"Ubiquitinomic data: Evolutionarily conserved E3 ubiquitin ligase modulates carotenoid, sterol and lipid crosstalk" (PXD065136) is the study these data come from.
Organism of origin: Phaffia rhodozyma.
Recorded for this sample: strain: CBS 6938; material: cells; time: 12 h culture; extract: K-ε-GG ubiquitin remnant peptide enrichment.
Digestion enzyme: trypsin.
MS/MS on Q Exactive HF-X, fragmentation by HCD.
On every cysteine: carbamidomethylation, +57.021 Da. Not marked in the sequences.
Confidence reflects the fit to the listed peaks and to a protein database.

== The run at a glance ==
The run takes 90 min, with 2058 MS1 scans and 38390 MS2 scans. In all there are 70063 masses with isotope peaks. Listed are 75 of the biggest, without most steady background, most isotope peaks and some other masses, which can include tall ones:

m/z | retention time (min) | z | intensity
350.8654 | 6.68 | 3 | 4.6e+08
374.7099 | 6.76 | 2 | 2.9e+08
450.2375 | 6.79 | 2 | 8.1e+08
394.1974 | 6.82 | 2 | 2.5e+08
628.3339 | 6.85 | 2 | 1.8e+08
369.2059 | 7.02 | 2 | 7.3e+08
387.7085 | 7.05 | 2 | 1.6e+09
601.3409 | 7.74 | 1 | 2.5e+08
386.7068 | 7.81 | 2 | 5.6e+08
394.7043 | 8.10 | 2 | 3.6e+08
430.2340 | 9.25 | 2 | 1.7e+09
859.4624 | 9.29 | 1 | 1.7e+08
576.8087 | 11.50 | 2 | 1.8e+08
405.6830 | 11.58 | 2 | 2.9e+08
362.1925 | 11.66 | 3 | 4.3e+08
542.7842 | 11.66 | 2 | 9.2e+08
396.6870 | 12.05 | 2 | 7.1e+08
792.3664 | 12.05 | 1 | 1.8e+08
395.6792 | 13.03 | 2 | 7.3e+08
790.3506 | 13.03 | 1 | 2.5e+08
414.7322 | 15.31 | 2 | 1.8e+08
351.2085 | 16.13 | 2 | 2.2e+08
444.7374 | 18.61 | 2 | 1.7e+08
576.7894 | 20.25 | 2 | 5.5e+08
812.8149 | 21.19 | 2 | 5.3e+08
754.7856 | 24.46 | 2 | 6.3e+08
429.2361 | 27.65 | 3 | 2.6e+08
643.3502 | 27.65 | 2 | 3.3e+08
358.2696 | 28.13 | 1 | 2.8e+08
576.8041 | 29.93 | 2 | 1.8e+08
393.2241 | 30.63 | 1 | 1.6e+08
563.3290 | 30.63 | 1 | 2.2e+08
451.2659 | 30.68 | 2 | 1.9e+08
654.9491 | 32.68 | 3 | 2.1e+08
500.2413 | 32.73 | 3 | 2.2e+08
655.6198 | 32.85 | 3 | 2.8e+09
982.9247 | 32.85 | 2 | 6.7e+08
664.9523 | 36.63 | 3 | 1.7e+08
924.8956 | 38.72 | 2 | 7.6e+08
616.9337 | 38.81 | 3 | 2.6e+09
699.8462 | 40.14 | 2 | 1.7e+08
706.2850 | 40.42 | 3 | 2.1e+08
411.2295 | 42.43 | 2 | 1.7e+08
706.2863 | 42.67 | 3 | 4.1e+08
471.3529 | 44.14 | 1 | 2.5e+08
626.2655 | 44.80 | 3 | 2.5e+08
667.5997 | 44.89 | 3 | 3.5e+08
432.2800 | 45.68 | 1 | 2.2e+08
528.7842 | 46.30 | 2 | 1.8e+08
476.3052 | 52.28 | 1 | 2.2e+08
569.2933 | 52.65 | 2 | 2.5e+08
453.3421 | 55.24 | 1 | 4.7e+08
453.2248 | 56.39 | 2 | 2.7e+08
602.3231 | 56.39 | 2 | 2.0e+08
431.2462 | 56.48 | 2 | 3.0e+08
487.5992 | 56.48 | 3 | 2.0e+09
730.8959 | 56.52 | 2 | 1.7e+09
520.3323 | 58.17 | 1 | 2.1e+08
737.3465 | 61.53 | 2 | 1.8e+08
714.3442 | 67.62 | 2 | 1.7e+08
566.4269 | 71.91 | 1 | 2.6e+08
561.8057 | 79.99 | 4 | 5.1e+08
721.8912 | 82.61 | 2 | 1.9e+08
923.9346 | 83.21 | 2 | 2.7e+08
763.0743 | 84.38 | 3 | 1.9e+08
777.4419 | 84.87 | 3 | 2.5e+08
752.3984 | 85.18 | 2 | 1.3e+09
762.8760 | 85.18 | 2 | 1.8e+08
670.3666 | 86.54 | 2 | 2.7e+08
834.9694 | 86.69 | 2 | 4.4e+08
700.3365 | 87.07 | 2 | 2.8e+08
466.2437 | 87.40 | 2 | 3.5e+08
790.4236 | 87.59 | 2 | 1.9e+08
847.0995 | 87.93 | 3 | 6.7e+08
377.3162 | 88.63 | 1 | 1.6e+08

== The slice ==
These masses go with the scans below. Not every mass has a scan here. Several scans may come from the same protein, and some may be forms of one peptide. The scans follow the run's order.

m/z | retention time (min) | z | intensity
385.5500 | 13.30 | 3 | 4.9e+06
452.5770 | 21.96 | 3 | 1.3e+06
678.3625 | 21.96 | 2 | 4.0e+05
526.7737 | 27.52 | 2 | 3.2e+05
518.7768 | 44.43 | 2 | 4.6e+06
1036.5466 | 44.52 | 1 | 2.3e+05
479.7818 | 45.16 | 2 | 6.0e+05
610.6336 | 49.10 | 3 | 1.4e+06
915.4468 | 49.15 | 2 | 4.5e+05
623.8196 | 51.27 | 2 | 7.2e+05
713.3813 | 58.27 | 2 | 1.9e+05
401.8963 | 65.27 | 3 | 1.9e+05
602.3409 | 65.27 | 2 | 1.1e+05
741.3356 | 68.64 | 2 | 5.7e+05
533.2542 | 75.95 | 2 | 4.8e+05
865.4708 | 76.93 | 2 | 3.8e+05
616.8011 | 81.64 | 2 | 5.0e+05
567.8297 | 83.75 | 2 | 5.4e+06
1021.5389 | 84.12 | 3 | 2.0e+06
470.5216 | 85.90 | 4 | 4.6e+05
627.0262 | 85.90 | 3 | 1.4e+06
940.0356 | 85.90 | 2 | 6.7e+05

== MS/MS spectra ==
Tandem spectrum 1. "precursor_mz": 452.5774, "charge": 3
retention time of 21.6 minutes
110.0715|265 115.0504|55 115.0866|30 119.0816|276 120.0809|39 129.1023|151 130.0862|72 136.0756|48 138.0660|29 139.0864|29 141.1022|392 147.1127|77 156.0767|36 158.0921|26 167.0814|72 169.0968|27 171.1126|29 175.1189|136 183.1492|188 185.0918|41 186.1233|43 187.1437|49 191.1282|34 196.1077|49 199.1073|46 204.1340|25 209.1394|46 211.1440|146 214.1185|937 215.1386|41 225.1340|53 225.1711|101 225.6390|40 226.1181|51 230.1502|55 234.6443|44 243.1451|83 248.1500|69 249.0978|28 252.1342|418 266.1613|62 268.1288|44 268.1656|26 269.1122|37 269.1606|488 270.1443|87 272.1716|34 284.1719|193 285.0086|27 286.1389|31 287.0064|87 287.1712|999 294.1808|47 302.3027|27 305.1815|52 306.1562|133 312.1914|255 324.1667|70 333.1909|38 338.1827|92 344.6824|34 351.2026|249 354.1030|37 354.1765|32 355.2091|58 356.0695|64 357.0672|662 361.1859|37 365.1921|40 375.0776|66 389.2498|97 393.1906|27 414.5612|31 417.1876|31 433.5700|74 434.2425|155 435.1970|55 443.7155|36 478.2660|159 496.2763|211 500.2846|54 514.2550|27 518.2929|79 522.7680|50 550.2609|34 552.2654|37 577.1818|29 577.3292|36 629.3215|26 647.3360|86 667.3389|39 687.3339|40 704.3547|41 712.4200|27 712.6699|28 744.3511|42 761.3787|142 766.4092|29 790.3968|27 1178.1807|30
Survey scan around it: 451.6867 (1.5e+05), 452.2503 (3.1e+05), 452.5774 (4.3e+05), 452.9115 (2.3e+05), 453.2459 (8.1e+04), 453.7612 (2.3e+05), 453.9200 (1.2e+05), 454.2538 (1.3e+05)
Plausible peptides:
#1 PITPSVNEEK[+114.0429]K, 0.99
Fragment assignments: 129.1023 -> y1-H2O | 130.0862 -> y1-NH3 | 147.1127 -> y1 | 183.1492 -> a2 | 211.1440 -> b2 | 294.1808 -> b3-H2O | 312.1914 -> b3 | 389.2498 -> y2 | 478.2660 -> b5-H2O | 496.2763 -> b5 | 500.2846 -> y3-H2O | 514.2550 -> y8-NH3++ | 518.2929 -> y3 | 522.7680 -> y8++ | 577.3292 -> b6-H2O | 629.3215 -> y4-H2O | 647.3360 -> y4 | 744.3511 -> y5-NH3 | 761.3787 -> y5

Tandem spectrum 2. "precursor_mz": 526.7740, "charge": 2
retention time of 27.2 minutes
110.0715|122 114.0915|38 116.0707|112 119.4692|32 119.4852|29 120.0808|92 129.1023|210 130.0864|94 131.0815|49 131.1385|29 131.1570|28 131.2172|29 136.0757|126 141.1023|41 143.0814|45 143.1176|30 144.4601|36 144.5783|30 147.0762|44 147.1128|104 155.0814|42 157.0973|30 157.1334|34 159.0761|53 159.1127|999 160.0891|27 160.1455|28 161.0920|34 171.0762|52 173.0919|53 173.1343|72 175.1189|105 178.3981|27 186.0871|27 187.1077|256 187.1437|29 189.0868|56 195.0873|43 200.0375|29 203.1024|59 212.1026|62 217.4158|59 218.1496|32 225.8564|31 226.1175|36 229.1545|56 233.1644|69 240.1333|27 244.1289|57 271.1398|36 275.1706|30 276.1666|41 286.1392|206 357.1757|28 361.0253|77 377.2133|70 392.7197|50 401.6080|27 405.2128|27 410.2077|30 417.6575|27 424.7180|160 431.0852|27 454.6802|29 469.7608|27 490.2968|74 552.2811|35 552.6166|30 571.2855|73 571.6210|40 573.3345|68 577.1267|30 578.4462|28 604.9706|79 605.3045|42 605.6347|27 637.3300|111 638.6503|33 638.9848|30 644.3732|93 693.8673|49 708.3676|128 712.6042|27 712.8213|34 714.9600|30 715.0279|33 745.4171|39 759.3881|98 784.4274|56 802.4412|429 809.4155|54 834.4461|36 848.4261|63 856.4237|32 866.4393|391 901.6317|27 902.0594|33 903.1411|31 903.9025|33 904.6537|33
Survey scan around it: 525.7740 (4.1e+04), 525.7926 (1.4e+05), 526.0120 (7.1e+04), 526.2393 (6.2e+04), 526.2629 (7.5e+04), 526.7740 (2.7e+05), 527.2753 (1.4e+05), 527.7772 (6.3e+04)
Plausible peptides:
#1 SVGTAM[+15.9949]LTTR, 0.99
Fragment assignments: 159.1127 -> a2 | 175.1189 -> y1 | 187.1077 -> b2 | 226.1175 -> b3-H2O | 244.1289 -> b3 | 276.1666 -> y2 | 377.2133 -> y3 | 405.2128 -> y7++ | 424.7180 -> y8-H2O++ | 490.2968 -> y4 | 573.3345 -> y5-CH4SO | 637.3300 -> y5 | 644.3732 -> y6-CH4SO | 708.3676 -> y6 | 745.4171 -> y7-CH4SO | 802.4412 -> y8-CH4SO | 809.4155 -> y7 | 848.4261 -> y8-H2O | 866.4393 -> y8

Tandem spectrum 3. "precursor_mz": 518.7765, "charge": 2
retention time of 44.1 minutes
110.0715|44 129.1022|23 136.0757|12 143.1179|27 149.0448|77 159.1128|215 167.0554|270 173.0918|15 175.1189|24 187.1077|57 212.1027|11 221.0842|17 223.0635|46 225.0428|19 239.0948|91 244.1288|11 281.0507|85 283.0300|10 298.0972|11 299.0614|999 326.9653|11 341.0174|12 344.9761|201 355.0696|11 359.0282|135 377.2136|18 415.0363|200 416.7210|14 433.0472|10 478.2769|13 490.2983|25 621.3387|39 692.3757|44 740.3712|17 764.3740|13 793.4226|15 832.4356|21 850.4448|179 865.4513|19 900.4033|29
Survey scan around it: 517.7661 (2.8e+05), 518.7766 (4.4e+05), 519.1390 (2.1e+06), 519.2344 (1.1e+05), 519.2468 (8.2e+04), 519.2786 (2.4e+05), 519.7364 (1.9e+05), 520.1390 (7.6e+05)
Compared with scan 2, the neutral mass is about 15.99 Da lighter. The peaks in common include that scan's b2, b3, y1, y3 and y4. Shifted by that mass: scan 2's y5 to 621.3387, y6 to 692.3757, y7 to 793.4226, y8 to 850.4448.
Plausible peptides:
#1 SVGTAMLTTR, 0.99
Fragment assignments: 159.1128 -> a2 | 175.1189 -> y1 | 187.1077 -> b2 | 244.1288 -> b3 | 377.2136 -> y3 | 416.7210 -> y8-H2O++ | 490.2983 -> y4 | 621.3387 -> y5 | 692.3757 -> y6 | 793.4226 -> y7 | 832.4356 -> y8-H2O | 850.4448 -> y8

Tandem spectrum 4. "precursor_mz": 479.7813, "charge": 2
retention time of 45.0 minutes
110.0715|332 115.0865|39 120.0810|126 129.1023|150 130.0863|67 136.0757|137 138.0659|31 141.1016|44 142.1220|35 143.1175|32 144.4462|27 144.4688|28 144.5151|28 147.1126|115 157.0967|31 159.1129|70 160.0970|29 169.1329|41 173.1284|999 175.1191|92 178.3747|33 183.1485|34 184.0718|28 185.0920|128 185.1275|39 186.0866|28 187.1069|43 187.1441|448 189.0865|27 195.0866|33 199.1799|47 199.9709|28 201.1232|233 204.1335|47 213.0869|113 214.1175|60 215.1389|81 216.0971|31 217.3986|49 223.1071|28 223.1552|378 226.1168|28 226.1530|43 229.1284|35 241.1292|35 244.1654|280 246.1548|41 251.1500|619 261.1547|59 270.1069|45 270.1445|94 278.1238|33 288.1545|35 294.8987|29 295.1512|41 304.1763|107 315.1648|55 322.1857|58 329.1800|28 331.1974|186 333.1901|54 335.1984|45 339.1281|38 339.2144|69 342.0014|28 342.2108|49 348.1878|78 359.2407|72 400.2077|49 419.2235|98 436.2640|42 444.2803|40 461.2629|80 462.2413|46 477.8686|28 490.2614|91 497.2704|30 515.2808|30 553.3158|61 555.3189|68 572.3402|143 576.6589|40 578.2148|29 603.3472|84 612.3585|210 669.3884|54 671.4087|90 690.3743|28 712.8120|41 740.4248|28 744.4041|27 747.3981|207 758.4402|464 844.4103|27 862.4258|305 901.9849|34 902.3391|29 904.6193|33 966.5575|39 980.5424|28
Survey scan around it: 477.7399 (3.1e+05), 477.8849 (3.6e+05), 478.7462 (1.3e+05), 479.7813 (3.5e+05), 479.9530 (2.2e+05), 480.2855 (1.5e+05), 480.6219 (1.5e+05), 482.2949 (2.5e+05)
Plausible peptides:
#1 SLSVQLSPK, 0.99
Fragment assignments: 129.1023 -> y1-H2O | 130.0863 -> y1-NH3 | 147.1126 -> y1 | 173.1284 -> a2 | 201.1232 -> b2 | 226.1530 -> y2-H2O | 244.1654 -> y2 | 270.1445 -> b3-H2O | 288.1545 -> b3 | 315.1648 -> internal-SVQ | 329.1800 -> internal-QLS | 331.1974 -> y3 | 436.2640 -> y8++ | 444.2803 -> y4 | 497.2704 -> b5-H2O | 515.2808 -> b5 | 555.3189 -> y5-NH3 | 572.3402 -> y5 | 671.4087 -> y6 | 740.4248 -> y7-H2O | 758.4402 -> y7

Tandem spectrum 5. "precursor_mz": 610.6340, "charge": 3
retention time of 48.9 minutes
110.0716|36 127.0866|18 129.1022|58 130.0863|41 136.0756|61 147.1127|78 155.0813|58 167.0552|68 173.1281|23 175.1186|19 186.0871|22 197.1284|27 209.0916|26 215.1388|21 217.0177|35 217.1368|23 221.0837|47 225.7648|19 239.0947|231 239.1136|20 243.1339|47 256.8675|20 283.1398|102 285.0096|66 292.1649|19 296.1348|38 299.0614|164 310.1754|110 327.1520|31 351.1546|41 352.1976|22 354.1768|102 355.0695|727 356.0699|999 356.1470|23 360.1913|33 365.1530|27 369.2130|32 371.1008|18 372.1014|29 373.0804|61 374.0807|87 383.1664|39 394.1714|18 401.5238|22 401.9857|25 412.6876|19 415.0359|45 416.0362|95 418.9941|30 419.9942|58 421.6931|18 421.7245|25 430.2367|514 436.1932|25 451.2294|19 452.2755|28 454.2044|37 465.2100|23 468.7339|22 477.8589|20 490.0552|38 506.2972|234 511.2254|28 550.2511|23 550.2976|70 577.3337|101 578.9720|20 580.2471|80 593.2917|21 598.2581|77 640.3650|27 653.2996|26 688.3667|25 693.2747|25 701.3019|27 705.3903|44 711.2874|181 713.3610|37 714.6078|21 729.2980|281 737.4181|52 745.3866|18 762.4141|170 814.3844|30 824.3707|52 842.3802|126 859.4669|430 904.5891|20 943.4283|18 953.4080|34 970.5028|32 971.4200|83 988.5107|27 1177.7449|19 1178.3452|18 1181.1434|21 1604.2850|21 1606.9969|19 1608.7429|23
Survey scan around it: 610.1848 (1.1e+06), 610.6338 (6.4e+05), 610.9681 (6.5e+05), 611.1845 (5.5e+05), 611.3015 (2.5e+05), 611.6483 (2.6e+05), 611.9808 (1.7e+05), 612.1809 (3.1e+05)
Plausible peptides:
#1 TGHSAGSMLEPGQAPVYK, 0.99
Fragment assignments: 110.0716 -> imm(H) | 127.0866 -> internal-PG-CO | 129.1022 -> y1-H2O | 130.0863 -> y1-NH3 | 136.0756 -> imm(Y) | 147.1127 -> y1 | 155.0813 -> internal-PG | 186.0871 -> internal-GQ | 197.1284 -> internal-PV | 215.1388 -> internal-LE-CO | 243.1339 -> internal-LE | 283.1398 -> internal-PGQ | 292.1649 -> y2-H2O | 296.1348 -> b3 | 310.1754 -> y2 | 354.1768 -> internal-PGQA | 356.1470 -> b8-H2O++ | 360.1913 -> internal-PVY | 365.1530 -> b8++ | 383.1664 -> b4 | 412.6876 -> b9-H2O++ | 421.6931 -> b9++ | 421.7245 -> y8-NH3++ | 430.2367 -> y8++ | 436.1932 -> b5-H2O | 451.2294 -> internal-PGQAP | 454.2044 -> b5 | 506.2972 -> y4 | 511.2254 -> b6 | 550.2976 -> internal-PGQAPV | 577.3337 -> y5 | 580.2471 -> b7-H2O | 598.2581 -> b7 | 688.3667 -> y6-NH3 | 701.3019 -> a8 | 705.3903 -> y6 | 711.2874 -> b8-H2O | 729.2980 -> b8 | 745.3866 -> y7-NH3 | 762.4141 -> y7 | 814.3844 -> a9 | 824.3707 -> b9-H2O | 842.3802 -> b9 | 859.4669 -> y8 | 943.4283 -> a10 | 953.4080 -> b10-H2O | 970.5028 -> y9-H2O | 971.4200 -> b10 | 988.5107 -> y9

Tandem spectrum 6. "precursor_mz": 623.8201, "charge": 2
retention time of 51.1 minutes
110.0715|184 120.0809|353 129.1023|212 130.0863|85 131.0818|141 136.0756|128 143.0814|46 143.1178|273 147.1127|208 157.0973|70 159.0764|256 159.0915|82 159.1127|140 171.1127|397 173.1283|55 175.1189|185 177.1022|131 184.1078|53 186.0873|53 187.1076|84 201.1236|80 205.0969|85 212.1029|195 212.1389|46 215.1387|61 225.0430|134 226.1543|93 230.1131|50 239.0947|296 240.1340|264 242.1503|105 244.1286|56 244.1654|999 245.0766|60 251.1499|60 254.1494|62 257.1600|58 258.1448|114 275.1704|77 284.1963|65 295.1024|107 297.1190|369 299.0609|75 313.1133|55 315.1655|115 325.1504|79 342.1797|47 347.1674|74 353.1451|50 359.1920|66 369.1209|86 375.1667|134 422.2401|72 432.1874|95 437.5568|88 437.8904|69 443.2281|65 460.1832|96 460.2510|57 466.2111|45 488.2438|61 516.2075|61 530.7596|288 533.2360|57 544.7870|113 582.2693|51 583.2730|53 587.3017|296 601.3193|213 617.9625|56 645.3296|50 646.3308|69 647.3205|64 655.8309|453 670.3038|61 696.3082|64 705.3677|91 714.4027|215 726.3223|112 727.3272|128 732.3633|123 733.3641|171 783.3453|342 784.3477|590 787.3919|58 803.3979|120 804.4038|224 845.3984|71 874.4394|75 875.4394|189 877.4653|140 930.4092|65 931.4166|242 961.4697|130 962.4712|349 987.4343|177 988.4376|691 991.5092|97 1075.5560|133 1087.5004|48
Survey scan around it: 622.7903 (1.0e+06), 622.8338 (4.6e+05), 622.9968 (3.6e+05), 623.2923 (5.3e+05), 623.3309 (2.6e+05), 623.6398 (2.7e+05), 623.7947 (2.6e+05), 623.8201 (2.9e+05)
Plausible peptides:
#1 TGPNYIIEDPK, 0.99
Fragment assignments: 129.1023 -> y1-H2O | 130.0863 -> y1-NH3 | 131.0818 -> a2 | 136.0756 -> imm(Y) | 147.1127 -> y1 | 159.0764 -> b2 | 226.1543 -> y2-H2O | 244.1654 -> y2 | 353.1451 -> b4-NH3 | 359.1920 -> y3 | 375.1667 -> internal-PNY | 432.1874 -> internal-GPNY | 516.2075 -> b5-NH3 | 533.2360 -> b5 | 544.7870 -> y9++ | 601.3193 -> y5 | 714.4027 -> y6 | 877.4653 -> y7 | 991.5092 -> y8
Further peaks fit a co-eluting peptide: AVLSAASNAIGDR, charge 2, m/z 622.83; its peaks: 171.1127 -> b2 | 175.1189 -> y1 | 284.1963 -> b3 | 347.1674 -> y3 | 460.2510 -> y4 | 645.3296 -> y6 | 732.3633 -> y7 | 803.3979 -> y8 | 874.4394 -> y9 | 961.4697 -> y10

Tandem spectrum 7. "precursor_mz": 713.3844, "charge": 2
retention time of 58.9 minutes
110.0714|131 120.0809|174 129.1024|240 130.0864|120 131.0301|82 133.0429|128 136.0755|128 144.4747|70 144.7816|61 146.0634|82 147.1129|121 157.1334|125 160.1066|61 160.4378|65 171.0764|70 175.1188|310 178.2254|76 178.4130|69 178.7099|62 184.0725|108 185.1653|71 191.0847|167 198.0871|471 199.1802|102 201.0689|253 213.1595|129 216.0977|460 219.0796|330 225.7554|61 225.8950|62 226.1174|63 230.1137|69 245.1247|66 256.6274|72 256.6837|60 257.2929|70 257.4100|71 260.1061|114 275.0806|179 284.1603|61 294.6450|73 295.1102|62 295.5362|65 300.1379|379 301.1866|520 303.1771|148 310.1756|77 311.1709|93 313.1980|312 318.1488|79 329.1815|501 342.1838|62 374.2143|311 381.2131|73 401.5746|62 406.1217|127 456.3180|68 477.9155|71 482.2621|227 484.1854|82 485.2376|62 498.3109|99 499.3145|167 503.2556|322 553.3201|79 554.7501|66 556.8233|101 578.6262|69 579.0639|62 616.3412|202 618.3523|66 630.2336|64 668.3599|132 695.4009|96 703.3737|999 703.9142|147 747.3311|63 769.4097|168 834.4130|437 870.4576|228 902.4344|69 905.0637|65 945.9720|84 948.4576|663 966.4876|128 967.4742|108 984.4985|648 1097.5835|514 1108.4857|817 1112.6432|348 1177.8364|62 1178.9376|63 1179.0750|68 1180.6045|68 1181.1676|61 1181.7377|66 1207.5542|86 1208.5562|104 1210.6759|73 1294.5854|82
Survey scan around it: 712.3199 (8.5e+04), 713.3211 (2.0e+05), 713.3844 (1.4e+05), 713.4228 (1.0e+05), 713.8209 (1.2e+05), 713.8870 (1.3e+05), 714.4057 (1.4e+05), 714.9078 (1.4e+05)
Plausible peptides:
#1 GSAIINTTSVTAYK, 0.99
Fragment assignments: 129.1024 -> y1-H2O | 130.0864 -> y1-NH3 | 136.0755 -> imm(Y) | 147.1129 -> y1 | 198.0871 -> b3-H2O | 216.0977 -> b3 | 301.1866 -> a4 | 310.1756 -> y2 | 311.1709 -> b4-H2O | 329.1815 -> b4 | 381.2131 -> y3 | 482.2621 -> y4 | 668.3599 -> y6 | 769.4097 -> y7 | 870.4576 -> y8 | 966.4876 -> y9-H2O | 967.4742 -> y9-NH3 | 984.4985 -> y9 | 1097.5835 -> y10 | 1210.6759 -> y11
Further peaks fit a co-eluting peptide: MSVCNMSIEAGAR, charge 2, m/z 713.32; its peaks: 175.1188 -> y1 | 219.0796 -> b2 | 303.1771 -> y3 | 318.1488 -> b3 | 374.2143 -> y4 | 503.2556 -> y5 | 616.3412 -> y6 | 703.3737 -> y7 | 834.4130 -> y8 | 948.4576 -> y9 | 1108.4857 -> y10 | 1207.5542 -> y11 | 1294.5854 -> y12

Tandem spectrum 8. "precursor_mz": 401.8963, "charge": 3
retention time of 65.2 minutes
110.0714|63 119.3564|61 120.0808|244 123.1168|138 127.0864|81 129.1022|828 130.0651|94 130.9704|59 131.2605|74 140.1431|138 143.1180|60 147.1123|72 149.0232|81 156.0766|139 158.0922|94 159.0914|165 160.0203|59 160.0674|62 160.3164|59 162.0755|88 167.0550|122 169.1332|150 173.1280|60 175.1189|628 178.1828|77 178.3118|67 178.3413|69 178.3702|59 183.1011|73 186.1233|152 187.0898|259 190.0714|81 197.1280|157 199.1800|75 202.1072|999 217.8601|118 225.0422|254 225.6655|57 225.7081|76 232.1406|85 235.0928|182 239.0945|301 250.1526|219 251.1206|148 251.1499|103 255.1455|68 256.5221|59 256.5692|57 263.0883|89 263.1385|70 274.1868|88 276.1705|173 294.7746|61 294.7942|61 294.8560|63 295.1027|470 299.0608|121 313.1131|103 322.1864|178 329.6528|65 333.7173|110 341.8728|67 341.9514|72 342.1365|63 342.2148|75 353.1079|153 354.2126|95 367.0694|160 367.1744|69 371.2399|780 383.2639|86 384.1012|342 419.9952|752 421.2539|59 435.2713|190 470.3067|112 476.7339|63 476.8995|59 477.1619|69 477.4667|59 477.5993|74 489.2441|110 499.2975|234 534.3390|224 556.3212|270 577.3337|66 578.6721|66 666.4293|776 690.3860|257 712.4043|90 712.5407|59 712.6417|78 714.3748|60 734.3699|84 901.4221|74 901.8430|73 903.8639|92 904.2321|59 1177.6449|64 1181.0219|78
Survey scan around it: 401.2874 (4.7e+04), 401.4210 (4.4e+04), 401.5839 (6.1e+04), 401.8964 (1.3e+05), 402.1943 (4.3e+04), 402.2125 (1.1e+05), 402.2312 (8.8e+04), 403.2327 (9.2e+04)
Plausible peptides:
#1 MMFKPVVPVR, 0.99
Fragment assignments: 120.0808 -> imm(F) | 158.0922 -> y1-NH3 | 175.1189 -> y1 | 186.1233 -> y3++ | 235.0928 -> a2 | 263.0883 -> b2 | 274.1868 -> y2 | 333.7173 -> y6++ | 354.2126 -> y3-NH3 | 371.2399 -> y3 | 470.3067 -> y4 | 666.4293 -> y6 | 734.3699 -> b6

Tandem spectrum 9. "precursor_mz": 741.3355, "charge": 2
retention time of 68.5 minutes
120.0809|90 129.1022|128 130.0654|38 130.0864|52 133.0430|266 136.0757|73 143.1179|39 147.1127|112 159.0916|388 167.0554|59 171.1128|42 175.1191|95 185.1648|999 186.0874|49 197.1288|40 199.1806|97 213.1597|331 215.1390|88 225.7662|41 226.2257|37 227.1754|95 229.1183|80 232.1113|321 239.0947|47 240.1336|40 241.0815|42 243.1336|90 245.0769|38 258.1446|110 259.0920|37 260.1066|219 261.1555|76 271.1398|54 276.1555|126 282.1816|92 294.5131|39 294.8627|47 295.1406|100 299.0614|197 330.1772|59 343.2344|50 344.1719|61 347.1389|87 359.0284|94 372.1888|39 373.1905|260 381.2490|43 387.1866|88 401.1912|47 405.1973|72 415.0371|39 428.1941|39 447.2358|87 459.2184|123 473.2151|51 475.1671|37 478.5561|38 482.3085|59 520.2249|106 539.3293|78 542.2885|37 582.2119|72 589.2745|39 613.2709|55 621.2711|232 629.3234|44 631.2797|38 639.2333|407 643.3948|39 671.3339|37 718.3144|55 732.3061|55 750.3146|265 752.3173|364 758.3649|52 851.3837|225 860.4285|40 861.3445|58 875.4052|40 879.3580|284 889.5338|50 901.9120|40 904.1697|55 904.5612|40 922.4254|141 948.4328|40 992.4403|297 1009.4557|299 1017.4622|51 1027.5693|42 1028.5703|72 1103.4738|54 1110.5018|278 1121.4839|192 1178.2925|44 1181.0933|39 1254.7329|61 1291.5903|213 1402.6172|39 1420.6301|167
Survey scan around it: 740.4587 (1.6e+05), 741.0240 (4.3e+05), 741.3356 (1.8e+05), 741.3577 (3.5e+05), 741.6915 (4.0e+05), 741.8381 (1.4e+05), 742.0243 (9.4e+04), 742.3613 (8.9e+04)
Plausible peptides:
#1 GGAWTSAVLGCCSR, 0.99
Fragment assignments: 133.0430 -> imm(C(cam)) | 159.0916 -> imm(W) | 175.1191 -> y1 | 186.0874 -> b3 | 240.1336 -> internal-SAV-H2O | 258.1446 -> internal-SAV | 473.2151 -> b5 | 582.2119 -> y4 | 613.2709 -> b7-H2O | 631.2797 -> b7 | 639.2333 -> y5 | 752.3173 -> y6 | 851.3837 -> y7 | 922.4254 -> y8 | 1009.4557 -> y9 | 1110.5018 -> y10

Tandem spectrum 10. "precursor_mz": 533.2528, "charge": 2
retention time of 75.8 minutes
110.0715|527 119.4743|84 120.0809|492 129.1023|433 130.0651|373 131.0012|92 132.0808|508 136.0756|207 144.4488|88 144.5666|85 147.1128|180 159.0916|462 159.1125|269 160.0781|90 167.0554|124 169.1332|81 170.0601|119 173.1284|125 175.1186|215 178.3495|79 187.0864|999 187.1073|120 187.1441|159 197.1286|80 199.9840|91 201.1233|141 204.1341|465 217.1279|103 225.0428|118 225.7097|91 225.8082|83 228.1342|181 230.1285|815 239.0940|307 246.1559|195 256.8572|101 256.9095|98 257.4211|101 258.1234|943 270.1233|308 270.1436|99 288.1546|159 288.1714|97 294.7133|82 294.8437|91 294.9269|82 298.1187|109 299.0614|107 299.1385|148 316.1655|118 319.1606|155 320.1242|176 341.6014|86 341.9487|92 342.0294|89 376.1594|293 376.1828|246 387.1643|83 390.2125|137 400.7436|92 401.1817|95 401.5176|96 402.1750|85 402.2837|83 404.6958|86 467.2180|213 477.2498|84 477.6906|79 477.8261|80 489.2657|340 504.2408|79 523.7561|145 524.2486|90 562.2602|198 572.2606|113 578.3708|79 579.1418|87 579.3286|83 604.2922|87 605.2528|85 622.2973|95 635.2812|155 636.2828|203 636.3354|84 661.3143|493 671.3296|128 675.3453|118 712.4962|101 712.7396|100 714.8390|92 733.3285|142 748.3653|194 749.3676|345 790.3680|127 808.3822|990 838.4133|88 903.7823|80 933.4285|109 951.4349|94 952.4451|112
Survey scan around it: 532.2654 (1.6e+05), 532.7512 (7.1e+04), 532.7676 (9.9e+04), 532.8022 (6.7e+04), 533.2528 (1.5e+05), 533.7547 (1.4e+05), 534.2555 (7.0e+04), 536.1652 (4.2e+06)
Plausible peptides:
#1 AWFGDLGDGK, 0.99
Fragment assignments: 120.0809 -> imm(F) | 129.1023 -> y1-H2O | 147.1128 -> y1 | 159.0916 -> imm(W) | 187.1073 -> y2-NH3 | 204.1341 -> y2 | 230.1285 -> a2 | 258.1234 -> b2 | 319.1606 -> y3 | 320.1242 -> internal-FGD | 376.1828 -> y4 | 404.6958 -> y8++ | 489.2657 -> y5 | 524.2486 -> precursor-H2O++ | 604.2922 -> y6 | 661.3143 -> y7 | 790.3680 -> y8-H2O | 808.3822 -> y8
Further peaks fit a co-eluting peptide: INYLGDWGK, charge 2, m/z 533.27; its peaks: 228.1342 -> b2 | 390.2125 -> y3 | 562.2602 -> y5 | 675.3453 -> y6 | 838.4133 -> y7 | 952.4451 -> y8

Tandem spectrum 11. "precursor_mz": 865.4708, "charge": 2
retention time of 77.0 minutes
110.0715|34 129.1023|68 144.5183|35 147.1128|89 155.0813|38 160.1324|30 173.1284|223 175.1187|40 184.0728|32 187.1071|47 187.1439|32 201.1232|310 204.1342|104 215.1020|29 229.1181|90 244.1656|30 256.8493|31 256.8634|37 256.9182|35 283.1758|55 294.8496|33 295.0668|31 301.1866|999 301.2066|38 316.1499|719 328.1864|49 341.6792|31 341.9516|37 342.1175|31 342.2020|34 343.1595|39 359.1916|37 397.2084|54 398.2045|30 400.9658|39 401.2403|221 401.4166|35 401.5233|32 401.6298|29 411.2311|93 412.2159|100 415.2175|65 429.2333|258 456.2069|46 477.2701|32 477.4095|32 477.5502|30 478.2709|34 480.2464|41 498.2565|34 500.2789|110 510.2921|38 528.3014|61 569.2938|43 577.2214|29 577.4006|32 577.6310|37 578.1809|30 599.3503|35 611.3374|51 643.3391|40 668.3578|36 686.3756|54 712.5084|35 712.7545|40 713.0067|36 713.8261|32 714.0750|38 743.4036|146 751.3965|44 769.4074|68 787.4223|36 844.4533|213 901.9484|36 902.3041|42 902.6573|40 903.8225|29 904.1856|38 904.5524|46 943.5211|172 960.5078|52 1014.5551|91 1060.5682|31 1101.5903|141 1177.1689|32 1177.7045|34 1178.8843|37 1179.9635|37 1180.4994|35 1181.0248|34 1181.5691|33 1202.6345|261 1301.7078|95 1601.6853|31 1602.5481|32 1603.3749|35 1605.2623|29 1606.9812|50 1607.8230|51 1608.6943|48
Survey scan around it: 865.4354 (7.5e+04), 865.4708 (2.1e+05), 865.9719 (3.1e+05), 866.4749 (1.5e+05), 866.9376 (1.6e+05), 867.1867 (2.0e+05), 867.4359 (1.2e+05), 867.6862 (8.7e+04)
Plausible peptides:
#1 SIDIVTSAVTGSVAQPGK, 0.99
Fragment assignments: 129.1023 -> y1-H2O | 147.1128 -> y1 | 155.0813 -> internal-PG | 173.1284 -> a2 | 187.1071 -> y2-NH3 | 201.1232 -> b2 | 204.1342 -> y2 | 229.1181 -> internal-ID | 283.1758 -> y3-H2O | 301.1866 -> y3 | 316.1499 -> b3 | 328.1864 -> internal-DIV | 342.2020 -> internal-IDI | 359.1916 -> internal-VTSA | 401.2403 -> a4 | 411.2311 -> y4-H2O | 412.2159 -> y4-NH3 | 429.2333 -> b4 | 500.2789 -> y5 | 510.2921 -> b5-H2O | 528.3014 -> b5 | 599.3503 -> y6 | 611.3374 -> b6-H2O | 686.3756 -> y7 | 743.4036 -> y8 | 769.4074 -> b8-H2O | 787.4223 -> b8 | 844.4533 -> y9 | 943.5211 -> y10 | 1014.5551 -> y11 | 1101.5903 -> y12 | 1202.6345 -> y13

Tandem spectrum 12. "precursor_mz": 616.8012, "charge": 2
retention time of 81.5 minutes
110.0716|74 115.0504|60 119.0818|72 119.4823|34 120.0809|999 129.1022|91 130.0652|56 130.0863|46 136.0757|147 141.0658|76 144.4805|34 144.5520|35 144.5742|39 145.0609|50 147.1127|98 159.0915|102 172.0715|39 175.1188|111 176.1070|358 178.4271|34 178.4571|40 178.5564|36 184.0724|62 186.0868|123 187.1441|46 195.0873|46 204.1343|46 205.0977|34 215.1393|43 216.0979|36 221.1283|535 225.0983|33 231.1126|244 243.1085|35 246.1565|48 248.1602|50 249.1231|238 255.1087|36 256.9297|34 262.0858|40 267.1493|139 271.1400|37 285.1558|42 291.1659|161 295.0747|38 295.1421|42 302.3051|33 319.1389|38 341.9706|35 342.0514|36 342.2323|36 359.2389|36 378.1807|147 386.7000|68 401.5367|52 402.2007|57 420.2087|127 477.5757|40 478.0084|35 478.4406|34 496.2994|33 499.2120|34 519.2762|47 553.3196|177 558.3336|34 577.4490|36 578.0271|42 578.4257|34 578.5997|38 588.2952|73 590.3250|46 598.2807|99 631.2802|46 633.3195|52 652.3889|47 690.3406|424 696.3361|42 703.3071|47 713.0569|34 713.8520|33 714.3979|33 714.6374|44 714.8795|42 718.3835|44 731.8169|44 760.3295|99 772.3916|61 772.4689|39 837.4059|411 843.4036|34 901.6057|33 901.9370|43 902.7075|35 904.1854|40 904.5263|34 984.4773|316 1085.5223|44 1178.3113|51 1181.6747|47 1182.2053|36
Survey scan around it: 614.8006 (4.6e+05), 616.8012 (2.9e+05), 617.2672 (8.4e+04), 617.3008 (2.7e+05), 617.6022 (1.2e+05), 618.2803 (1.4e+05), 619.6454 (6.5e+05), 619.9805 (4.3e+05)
Plausible peptides:
#1 FTFFGNVESGK, 0.99
Fragment assignments: 120.0809 -> imm(F) | 129.1022 -> y1-H2O | 130.0863 -> y1-NH3 | 145.0609 -> internal-SG | 147.1127 -> y1 | 172.0715 -> internal-GN | 204.1343 -> y2 | 205.0977 -> internal-FG | 221.1283 -> a2 | 231.1126 -> b2-H2O | 249.1231 -> b2 | 267.1493 -> internal-FF-CO | 271.1400 -> internal-GNV | 291.1659 -> y3 | 295.1421 -> internal-FF | 319.1389 -> internal-FGN | 378.1807 -> b3-H2O | 402.2007 -> y4-H2O | 420.2087 -> y4 | 519.2762 -> y5 | 633.3195 -> y6 | 690.3406 -> y7 | 837.4059 -> y8 | 984.4773 -> y9 | 1085.5223 -> y10

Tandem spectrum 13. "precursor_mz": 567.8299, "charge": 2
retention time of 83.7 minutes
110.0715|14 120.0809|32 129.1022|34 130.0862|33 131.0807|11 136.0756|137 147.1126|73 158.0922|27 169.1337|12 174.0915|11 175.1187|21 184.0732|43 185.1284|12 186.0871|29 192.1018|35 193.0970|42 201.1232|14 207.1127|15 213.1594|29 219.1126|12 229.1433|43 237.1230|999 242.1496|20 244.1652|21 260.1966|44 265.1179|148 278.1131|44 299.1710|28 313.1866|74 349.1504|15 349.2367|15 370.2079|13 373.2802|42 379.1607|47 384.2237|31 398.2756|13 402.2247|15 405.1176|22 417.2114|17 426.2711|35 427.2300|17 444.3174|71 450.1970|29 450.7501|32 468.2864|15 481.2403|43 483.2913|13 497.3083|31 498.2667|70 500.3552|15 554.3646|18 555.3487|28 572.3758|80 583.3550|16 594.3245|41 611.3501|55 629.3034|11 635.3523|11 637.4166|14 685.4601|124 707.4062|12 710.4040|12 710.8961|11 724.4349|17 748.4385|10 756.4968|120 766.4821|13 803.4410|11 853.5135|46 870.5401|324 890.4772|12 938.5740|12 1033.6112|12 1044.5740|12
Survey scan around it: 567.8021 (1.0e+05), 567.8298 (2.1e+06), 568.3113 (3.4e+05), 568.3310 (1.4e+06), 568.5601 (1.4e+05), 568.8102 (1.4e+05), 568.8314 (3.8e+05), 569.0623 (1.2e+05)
Plausible peptides:
#1 TYNALQALIK, 0.99
Fragment assignments: 129.1022 -> y1-H2O | 130.0862 -> y1-NH3 | 136.0756 -> imm(Y) | 147.1126 -> y1 | 158.0922 -> internal-NA-CO | 185.1284 -> internal-AL | 186.0871 -> internal-NA | 237.1230 -> a2 | 242.1496 -> internal-LQ | 260.1966 -> y2 | 265.1179 -> b2 | 278.1131 -> internal-YN | 299.1710 -> internal-NAL | 313.1866 -> internal-ALQ | 349.1504 -> internal-YNA | 373.2802 -> y3 | 379.1607 -> b3 | 384.2237 -> internal-ALQA | 426.2711 -> internal-LQAL | 427.2300 -> internal-NALQ | 444.3174 -> y4 | 450.1970 -> b4 | 555.3487 -> y5-NH3 | 572.3758 -> y5 | 685.4601 -> y6 | 756.4968 -> y7 | 853.5135 -> y8-NH3 | 870.5401 -> y8 | 1033.6112 -> y9

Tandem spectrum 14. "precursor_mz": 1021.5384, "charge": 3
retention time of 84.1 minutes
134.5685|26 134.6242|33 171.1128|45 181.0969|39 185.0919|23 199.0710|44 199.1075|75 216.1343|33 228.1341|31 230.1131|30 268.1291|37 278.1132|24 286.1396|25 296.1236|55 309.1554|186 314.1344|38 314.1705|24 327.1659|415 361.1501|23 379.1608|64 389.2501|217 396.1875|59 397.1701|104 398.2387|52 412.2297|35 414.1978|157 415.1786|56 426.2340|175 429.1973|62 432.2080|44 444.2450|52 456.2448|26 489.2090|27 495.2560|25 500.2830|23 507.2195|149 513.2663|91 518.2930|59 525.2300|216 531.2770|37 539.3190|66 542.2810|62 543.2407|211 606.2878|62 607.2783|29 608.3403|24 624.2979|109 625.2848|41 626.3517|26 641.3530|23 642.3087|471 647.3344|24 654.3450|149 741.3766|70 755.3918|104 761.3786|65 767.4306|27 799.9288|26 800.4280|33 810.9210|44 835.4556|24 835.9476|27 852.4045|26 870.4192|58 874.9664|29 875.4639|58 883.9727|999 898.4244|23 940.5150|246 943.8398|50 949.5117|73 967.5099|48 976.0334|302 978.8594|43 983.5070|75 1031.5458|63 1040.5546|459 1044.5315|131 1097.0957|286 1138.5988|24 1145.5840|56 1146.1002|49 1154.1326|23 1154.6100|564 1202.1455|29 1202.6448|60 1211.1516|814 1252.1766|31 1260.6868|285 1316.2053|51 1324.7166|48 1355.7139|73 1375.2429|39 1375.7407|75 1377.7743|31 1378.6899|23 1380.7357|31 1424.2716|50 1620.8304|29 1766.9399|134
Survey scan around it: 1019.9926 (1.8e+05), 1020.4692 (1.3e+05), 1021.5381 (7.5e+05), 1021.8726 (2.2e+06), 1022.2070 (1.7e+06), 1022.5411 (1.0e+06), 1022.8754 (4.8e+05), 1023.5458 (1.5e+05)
Against scan 1, the neutral mass is about 1706.88 Da heavier. Recurring here: that scan's y2, y3, y4 and y5.
Plausible peptides:
#1 [+42.0106]-SSPTQVLDIEALPASRPITPSVNEEK[+114.0429]K, 0.80
#2 [+42.0106]-SSPTQVLDIEALPASRPITPSVNEEKK[+114.0429], 0.20
Localization is not certain.
Fragment assignments, assuming the first: 171.1128 -> internal-PT-CO | 181.0969 -> internal-PT-H2O | 185.0919 -> internal-SP | 199.0710 -> b2-H2O | 199.1075 -> internal-PT | 228.1341 -> internal-QV | 230.1131 -> internal-TQ | 286.1396 -> a3 | 296.1236 -> b3-H2O | 309.1554 -> internal-PTQ-H2O | 314.1344 -> b3 | 314.1705 -> internal-IEA | 327.1659 -> internal-PTQ | 389.2501 -> y2 | 397.1701 -> b4-H2O | 412.2297 -> internal-PASR | 414.1978 -> internal-SPTQ | 415.1786 -> b4 | 426.2340 -> internal-PTQV | 429.1973 -> internal-DIEA | 456.2448 -> internal-QVLD | 500.2830 -> y3-H2O | 518.2930 -> y3 | 525.2300 -> b5-H2O | 539.3190 -> internal-PTQVL | 543.2407 -> b5 | 624.2979 -> b6-H2O | 625.2848 -> b6-NH3 | 642.3087 -> b6 | 647.3344 -> y4 | 654.3450 -> internal-PTQVLD | 755.3918 -> b7 | 761.3786 -> y5 | 799.9288 -> y13++ | 800.4280 -> y13++ 13C | 852.4045 -> b8-H2O | 870.4192 -> b8 | 874.9664 -> y15-H2O++ | 875.4639 -> y15-NH3++ | 883.9727 -> y15++ | 940.5150 -> y16++ | 949.5117 -> y25+++ | 976.0334 -> y17++ | 983.5070 -> b9 | 1031.5458 -> y18-H2O++ | 1040.5546 -> y18++ | 1044.5315 -> y8 | 1097.0957 -> y19++ | 1145.5840 -> y9 | 1146.1002 -> y20-NH3++ | 1154.6100 -> y20++ | 1202.1455 -> y21-H2O++ | 1202.6448 -> y21-NH3++ | 1211.1516 -> y21++ | 1252.1766 -> y22-NH3++ | 1260.6868 -> y22++ | 1316.2053 -> y23-NH3++ | 1324.7166 -> y23++ | 1355.7139 -> y11 | 1375.2429 -> y24++ | 1375.7407 -> y24++ 13C | 1766.9399 -> y15

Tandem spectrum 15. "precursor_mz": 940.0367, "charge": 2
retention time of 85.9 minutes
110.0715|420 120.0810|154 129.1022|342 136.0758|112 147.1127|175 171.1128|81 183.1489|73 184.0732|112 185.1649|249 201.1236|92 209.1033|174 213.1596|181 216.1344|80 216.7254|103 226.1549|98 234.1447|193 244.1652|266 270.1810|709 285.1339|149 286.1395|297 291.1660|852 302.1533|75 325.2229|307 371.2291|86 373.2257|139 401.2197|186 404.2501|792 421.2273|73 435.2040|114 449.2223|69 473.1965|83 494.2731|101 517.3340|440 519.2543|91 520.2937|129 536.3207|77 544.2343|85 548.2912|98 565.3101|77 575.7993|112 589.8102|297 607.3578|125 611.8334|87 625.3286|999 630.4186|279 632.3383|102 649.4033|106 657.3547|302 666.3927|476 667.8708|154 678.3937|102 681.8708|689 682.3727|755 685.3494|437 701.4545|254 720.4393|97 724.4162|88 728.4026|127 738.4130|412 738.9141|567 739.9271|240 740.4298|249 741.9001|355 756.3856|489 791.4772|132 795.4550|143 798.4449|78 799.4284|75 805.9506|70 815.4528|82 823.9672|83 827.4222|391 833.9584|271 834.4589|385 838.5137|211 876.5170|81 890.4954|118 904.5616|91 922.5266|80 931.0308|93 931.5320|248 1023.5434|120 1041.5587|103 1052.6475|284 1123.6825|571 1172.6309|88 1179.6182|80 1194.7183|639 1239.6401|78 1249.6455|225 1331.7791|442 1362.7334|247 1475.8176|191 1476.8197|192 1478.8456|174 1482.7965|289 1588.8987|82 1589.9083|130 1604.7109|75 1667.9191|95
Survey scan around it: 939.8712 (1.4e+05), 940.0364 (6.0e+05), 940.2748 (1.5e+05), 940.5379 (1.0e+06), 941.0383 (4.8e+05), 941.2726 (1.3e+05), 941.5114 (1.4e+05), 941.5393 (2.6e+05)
Plausible peptides:
#1 VLGMFHAAITHALLLGSK, 0.99
Fragment assignments: 110.0715 -> imm(H) | 120.0810 -> imm(F) | 129.1022 -> y1-H2O | 147.1127 -> y1 | 171.1128 -> internal-LG | 185.1649 -> a2 | 209.1033 -> internal-HA | 213.1596 -> b2 | 216.1344 -> y2-H2O | 234.1447 -> y2 | 270.1810 -> b3 | 285.1339 -> internal-FH | 291.1660 -> y3 | 302.1533 -> internal-LGM | 371.2291 -> internal-LLGS | 373.2257 -> a4 | 401.2197 -> b4 | 404.2501 -> y4 | 449.2223 -> internal-LGMF | 473.1965 -> internal-GMFH | 517.3340 -> y5 | 520.2937 -> a5 | 548.2912 -> b5 | 589.8102 -> b11++ | 625.3286 -> b12++ | 630.4186 -> y6 | 657.3547 -> a6 | 666.3927 -> y13++ | 681.8708 -> b13++ | 682.3727 -> b13++ 13C | 685.3494 -> b6 | 701.4545 -> y7 | 738.4130 -> b14++ | 738.9141 -> b14++ 13C | 739.9271 -> y14++ | 740.4298 -> y14++ 13C | 756.3856 -> b7 | 799.4284 -> a8 | 827.4222 -> b8 | 833.9584 -> y16++ | 834.4589 -> y16++ 13C | 838.5137 -> y8 | 890.4954 -> y17++ | 922.5266 -> y9-NH3 | 931.0308 -> precursor-H2O++ | 1023.5434 -> b10-H2O | 1041.5587 -> b10 | 1052.6475 -> y10 | 1123.6825 -> y11 | 1194.7183 -> y12 | 1249.6455 -> b12 | 1331.7791 -> y13 | 1362.7334 -> b13 | 1475.8176 -> b14 | 1476.8197 -> b14 13C | 1478.8456 -> y14 | 1588.8987 -> b15 | 1589.9083 -> b15 13C

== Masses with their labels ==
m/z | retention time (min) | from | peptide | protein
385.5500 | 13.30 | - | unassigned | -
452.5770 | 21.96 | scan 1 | PITPSVNEEK[+114.0429]K | 60s ribosomal protein L34 (A0A0F7SXS2)
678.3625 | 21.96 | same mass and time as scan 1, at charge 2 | PITPSVNEEK[+114.0429]K | 60s ribosomal protein L34 (A0A0F7SXS2)
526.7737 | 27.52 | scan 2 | SVGTAM[+15.9949]LTTR | Pyridoxamine 5'-phosphate oxidase-like, FMN-binding domain (A0A0F7SP22)
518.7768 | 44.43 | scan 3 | SVGTAMLTTR | Pyridoxamine 5'-phosphate oxidase-like, FMN-binding domain (A0A0F7SP22)
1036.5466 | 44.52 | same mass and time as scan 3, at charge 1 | SVGTAMLTTR | Pyridoxamine 5'-phosphate oxidase-like, FMN-binding domain (A0A0F7SP22)
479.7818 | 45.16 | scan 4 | SLSVQLSPK | DNA polymerase epsilon subunit B (A0A0F7SP66)
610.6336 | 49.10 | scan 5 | TGHSAGSMLEPGQAPVYK | DNA-directed RNA polymerase III subunit (A0A0F7SHX5)
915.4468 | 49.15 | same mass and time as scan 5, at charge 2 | TGHSAGSMLEPGQAPVYK | DNA-directed RNA polymerase III subunit (A0A0F7SHX5)
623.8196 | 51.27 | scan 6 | TGPNYIIEDPK | NAD/FAD-utilizing protein possibly involved in translation (A0A0F7SV64)
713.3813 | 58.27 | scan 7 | GSAIINTTSVTAYK | DNA polymerase epsilon subunit B (A0A0F7SP66)
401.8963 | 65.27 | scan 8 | MMFKPVVPVR | DNA-directed RNA polymerase III subunit (A0A0F7SHX5)
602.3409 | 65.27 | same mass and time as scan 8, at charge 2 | MMFKPVVPVR | DNA-directed RNA polymerase III subunit (A0A0F7SHX5)
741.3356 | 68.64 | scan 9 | GGAWTSAVLGCCSR | NAD/FAD-utilizing protein possibly involved in translation (A0A0F7SV64)
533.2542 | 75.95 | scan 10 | AWFGDLGDGK | Pyridoxamine 5'-phosphate oxidase-like, FMN-binding domain (A0A0F7SP22)
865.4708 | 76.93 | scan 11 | SIDIVTSAVTGSVAQPGK | Pyridoxamine 5'-phosphate oxidase-like, FMN-binding domain (A0A0F7SP22)
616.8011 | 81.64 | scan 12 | FTFFGNVESGK | Pyridoxamine 5'-phosphate oxidase-like, FMN-binding domain (A0A0F7SP22)
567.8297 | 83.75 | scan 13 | TYNALQALIK | NAD/FAD-utilizing protein possibly involved in translation (A0A0F7SV64)
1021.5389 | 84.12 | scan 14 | [+42.0106]-SSPTQVLDIEALPASRPITPSVNEEK[+114.0429]K (site uncertain) | 60s ribosomal protein L34 (A0A0F7SXS2)
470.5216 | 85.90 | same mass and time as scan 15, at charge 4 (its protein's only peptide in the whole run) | VLGMFHAAITHALLLGSK | Asp/Glu/hydantoin racemase (A0A0F7SLF8) (rests on one peptide)
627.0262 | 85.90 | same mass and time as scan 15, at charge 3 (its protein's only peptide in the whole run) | VLGMFHAAITHALLLGSK | Asp/Glu/hydantoin racemase (A0A0F7SLF8) (rests on one peptide)
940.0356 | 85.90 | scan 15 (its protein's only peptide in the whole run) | VLGMFHAAITHALLLGSK | Asp/Glu/hydantoin racemase (A0A0F7SLF8) (rests on one peptide)

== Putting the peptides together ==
- Scans 1 and 14: 2 peptides of 60s ribosomal protein L34 (A0A0F7SXS2, Phaffia rhodozyma). These scans cover residues 2-28 of its 554 residues.
- Scans 2, 3, 10, 11 and 12: 4 peptides of Pyridoxamine 5'-phosphate oxidase-like, FMN-binding domain (A0A0F7SP22, Phaffia rhodozyma). These scans cover residues 31-40, 62-72, 120-129 and 162-179 of its 201 residues.
- Scans 4 and 7: 2 peptides of DNA polymerase epsilon subunit B (A0A0F7SP66, Phaffia rhodozyma). These scans cover residues 775-788 and 809-817 of its 893 residues.
- Scans 5 and 8: 2 peptides of DNA-directed RNA polymerase III subunit (A0A0F7SHX5, Phaffia rhodozyma). These scans cover residues 64-73 and 145-162 of its 477 residues.
- Scans 6, 9 and 13: 3 peptides of NAD/FAD-utilizing protein possibly involved in translation (A0A0F7SV64, Phaffia rhodozyma). These scans cover residues 933-942, 1027-1040 and 1263-1273 of its 1505 residues.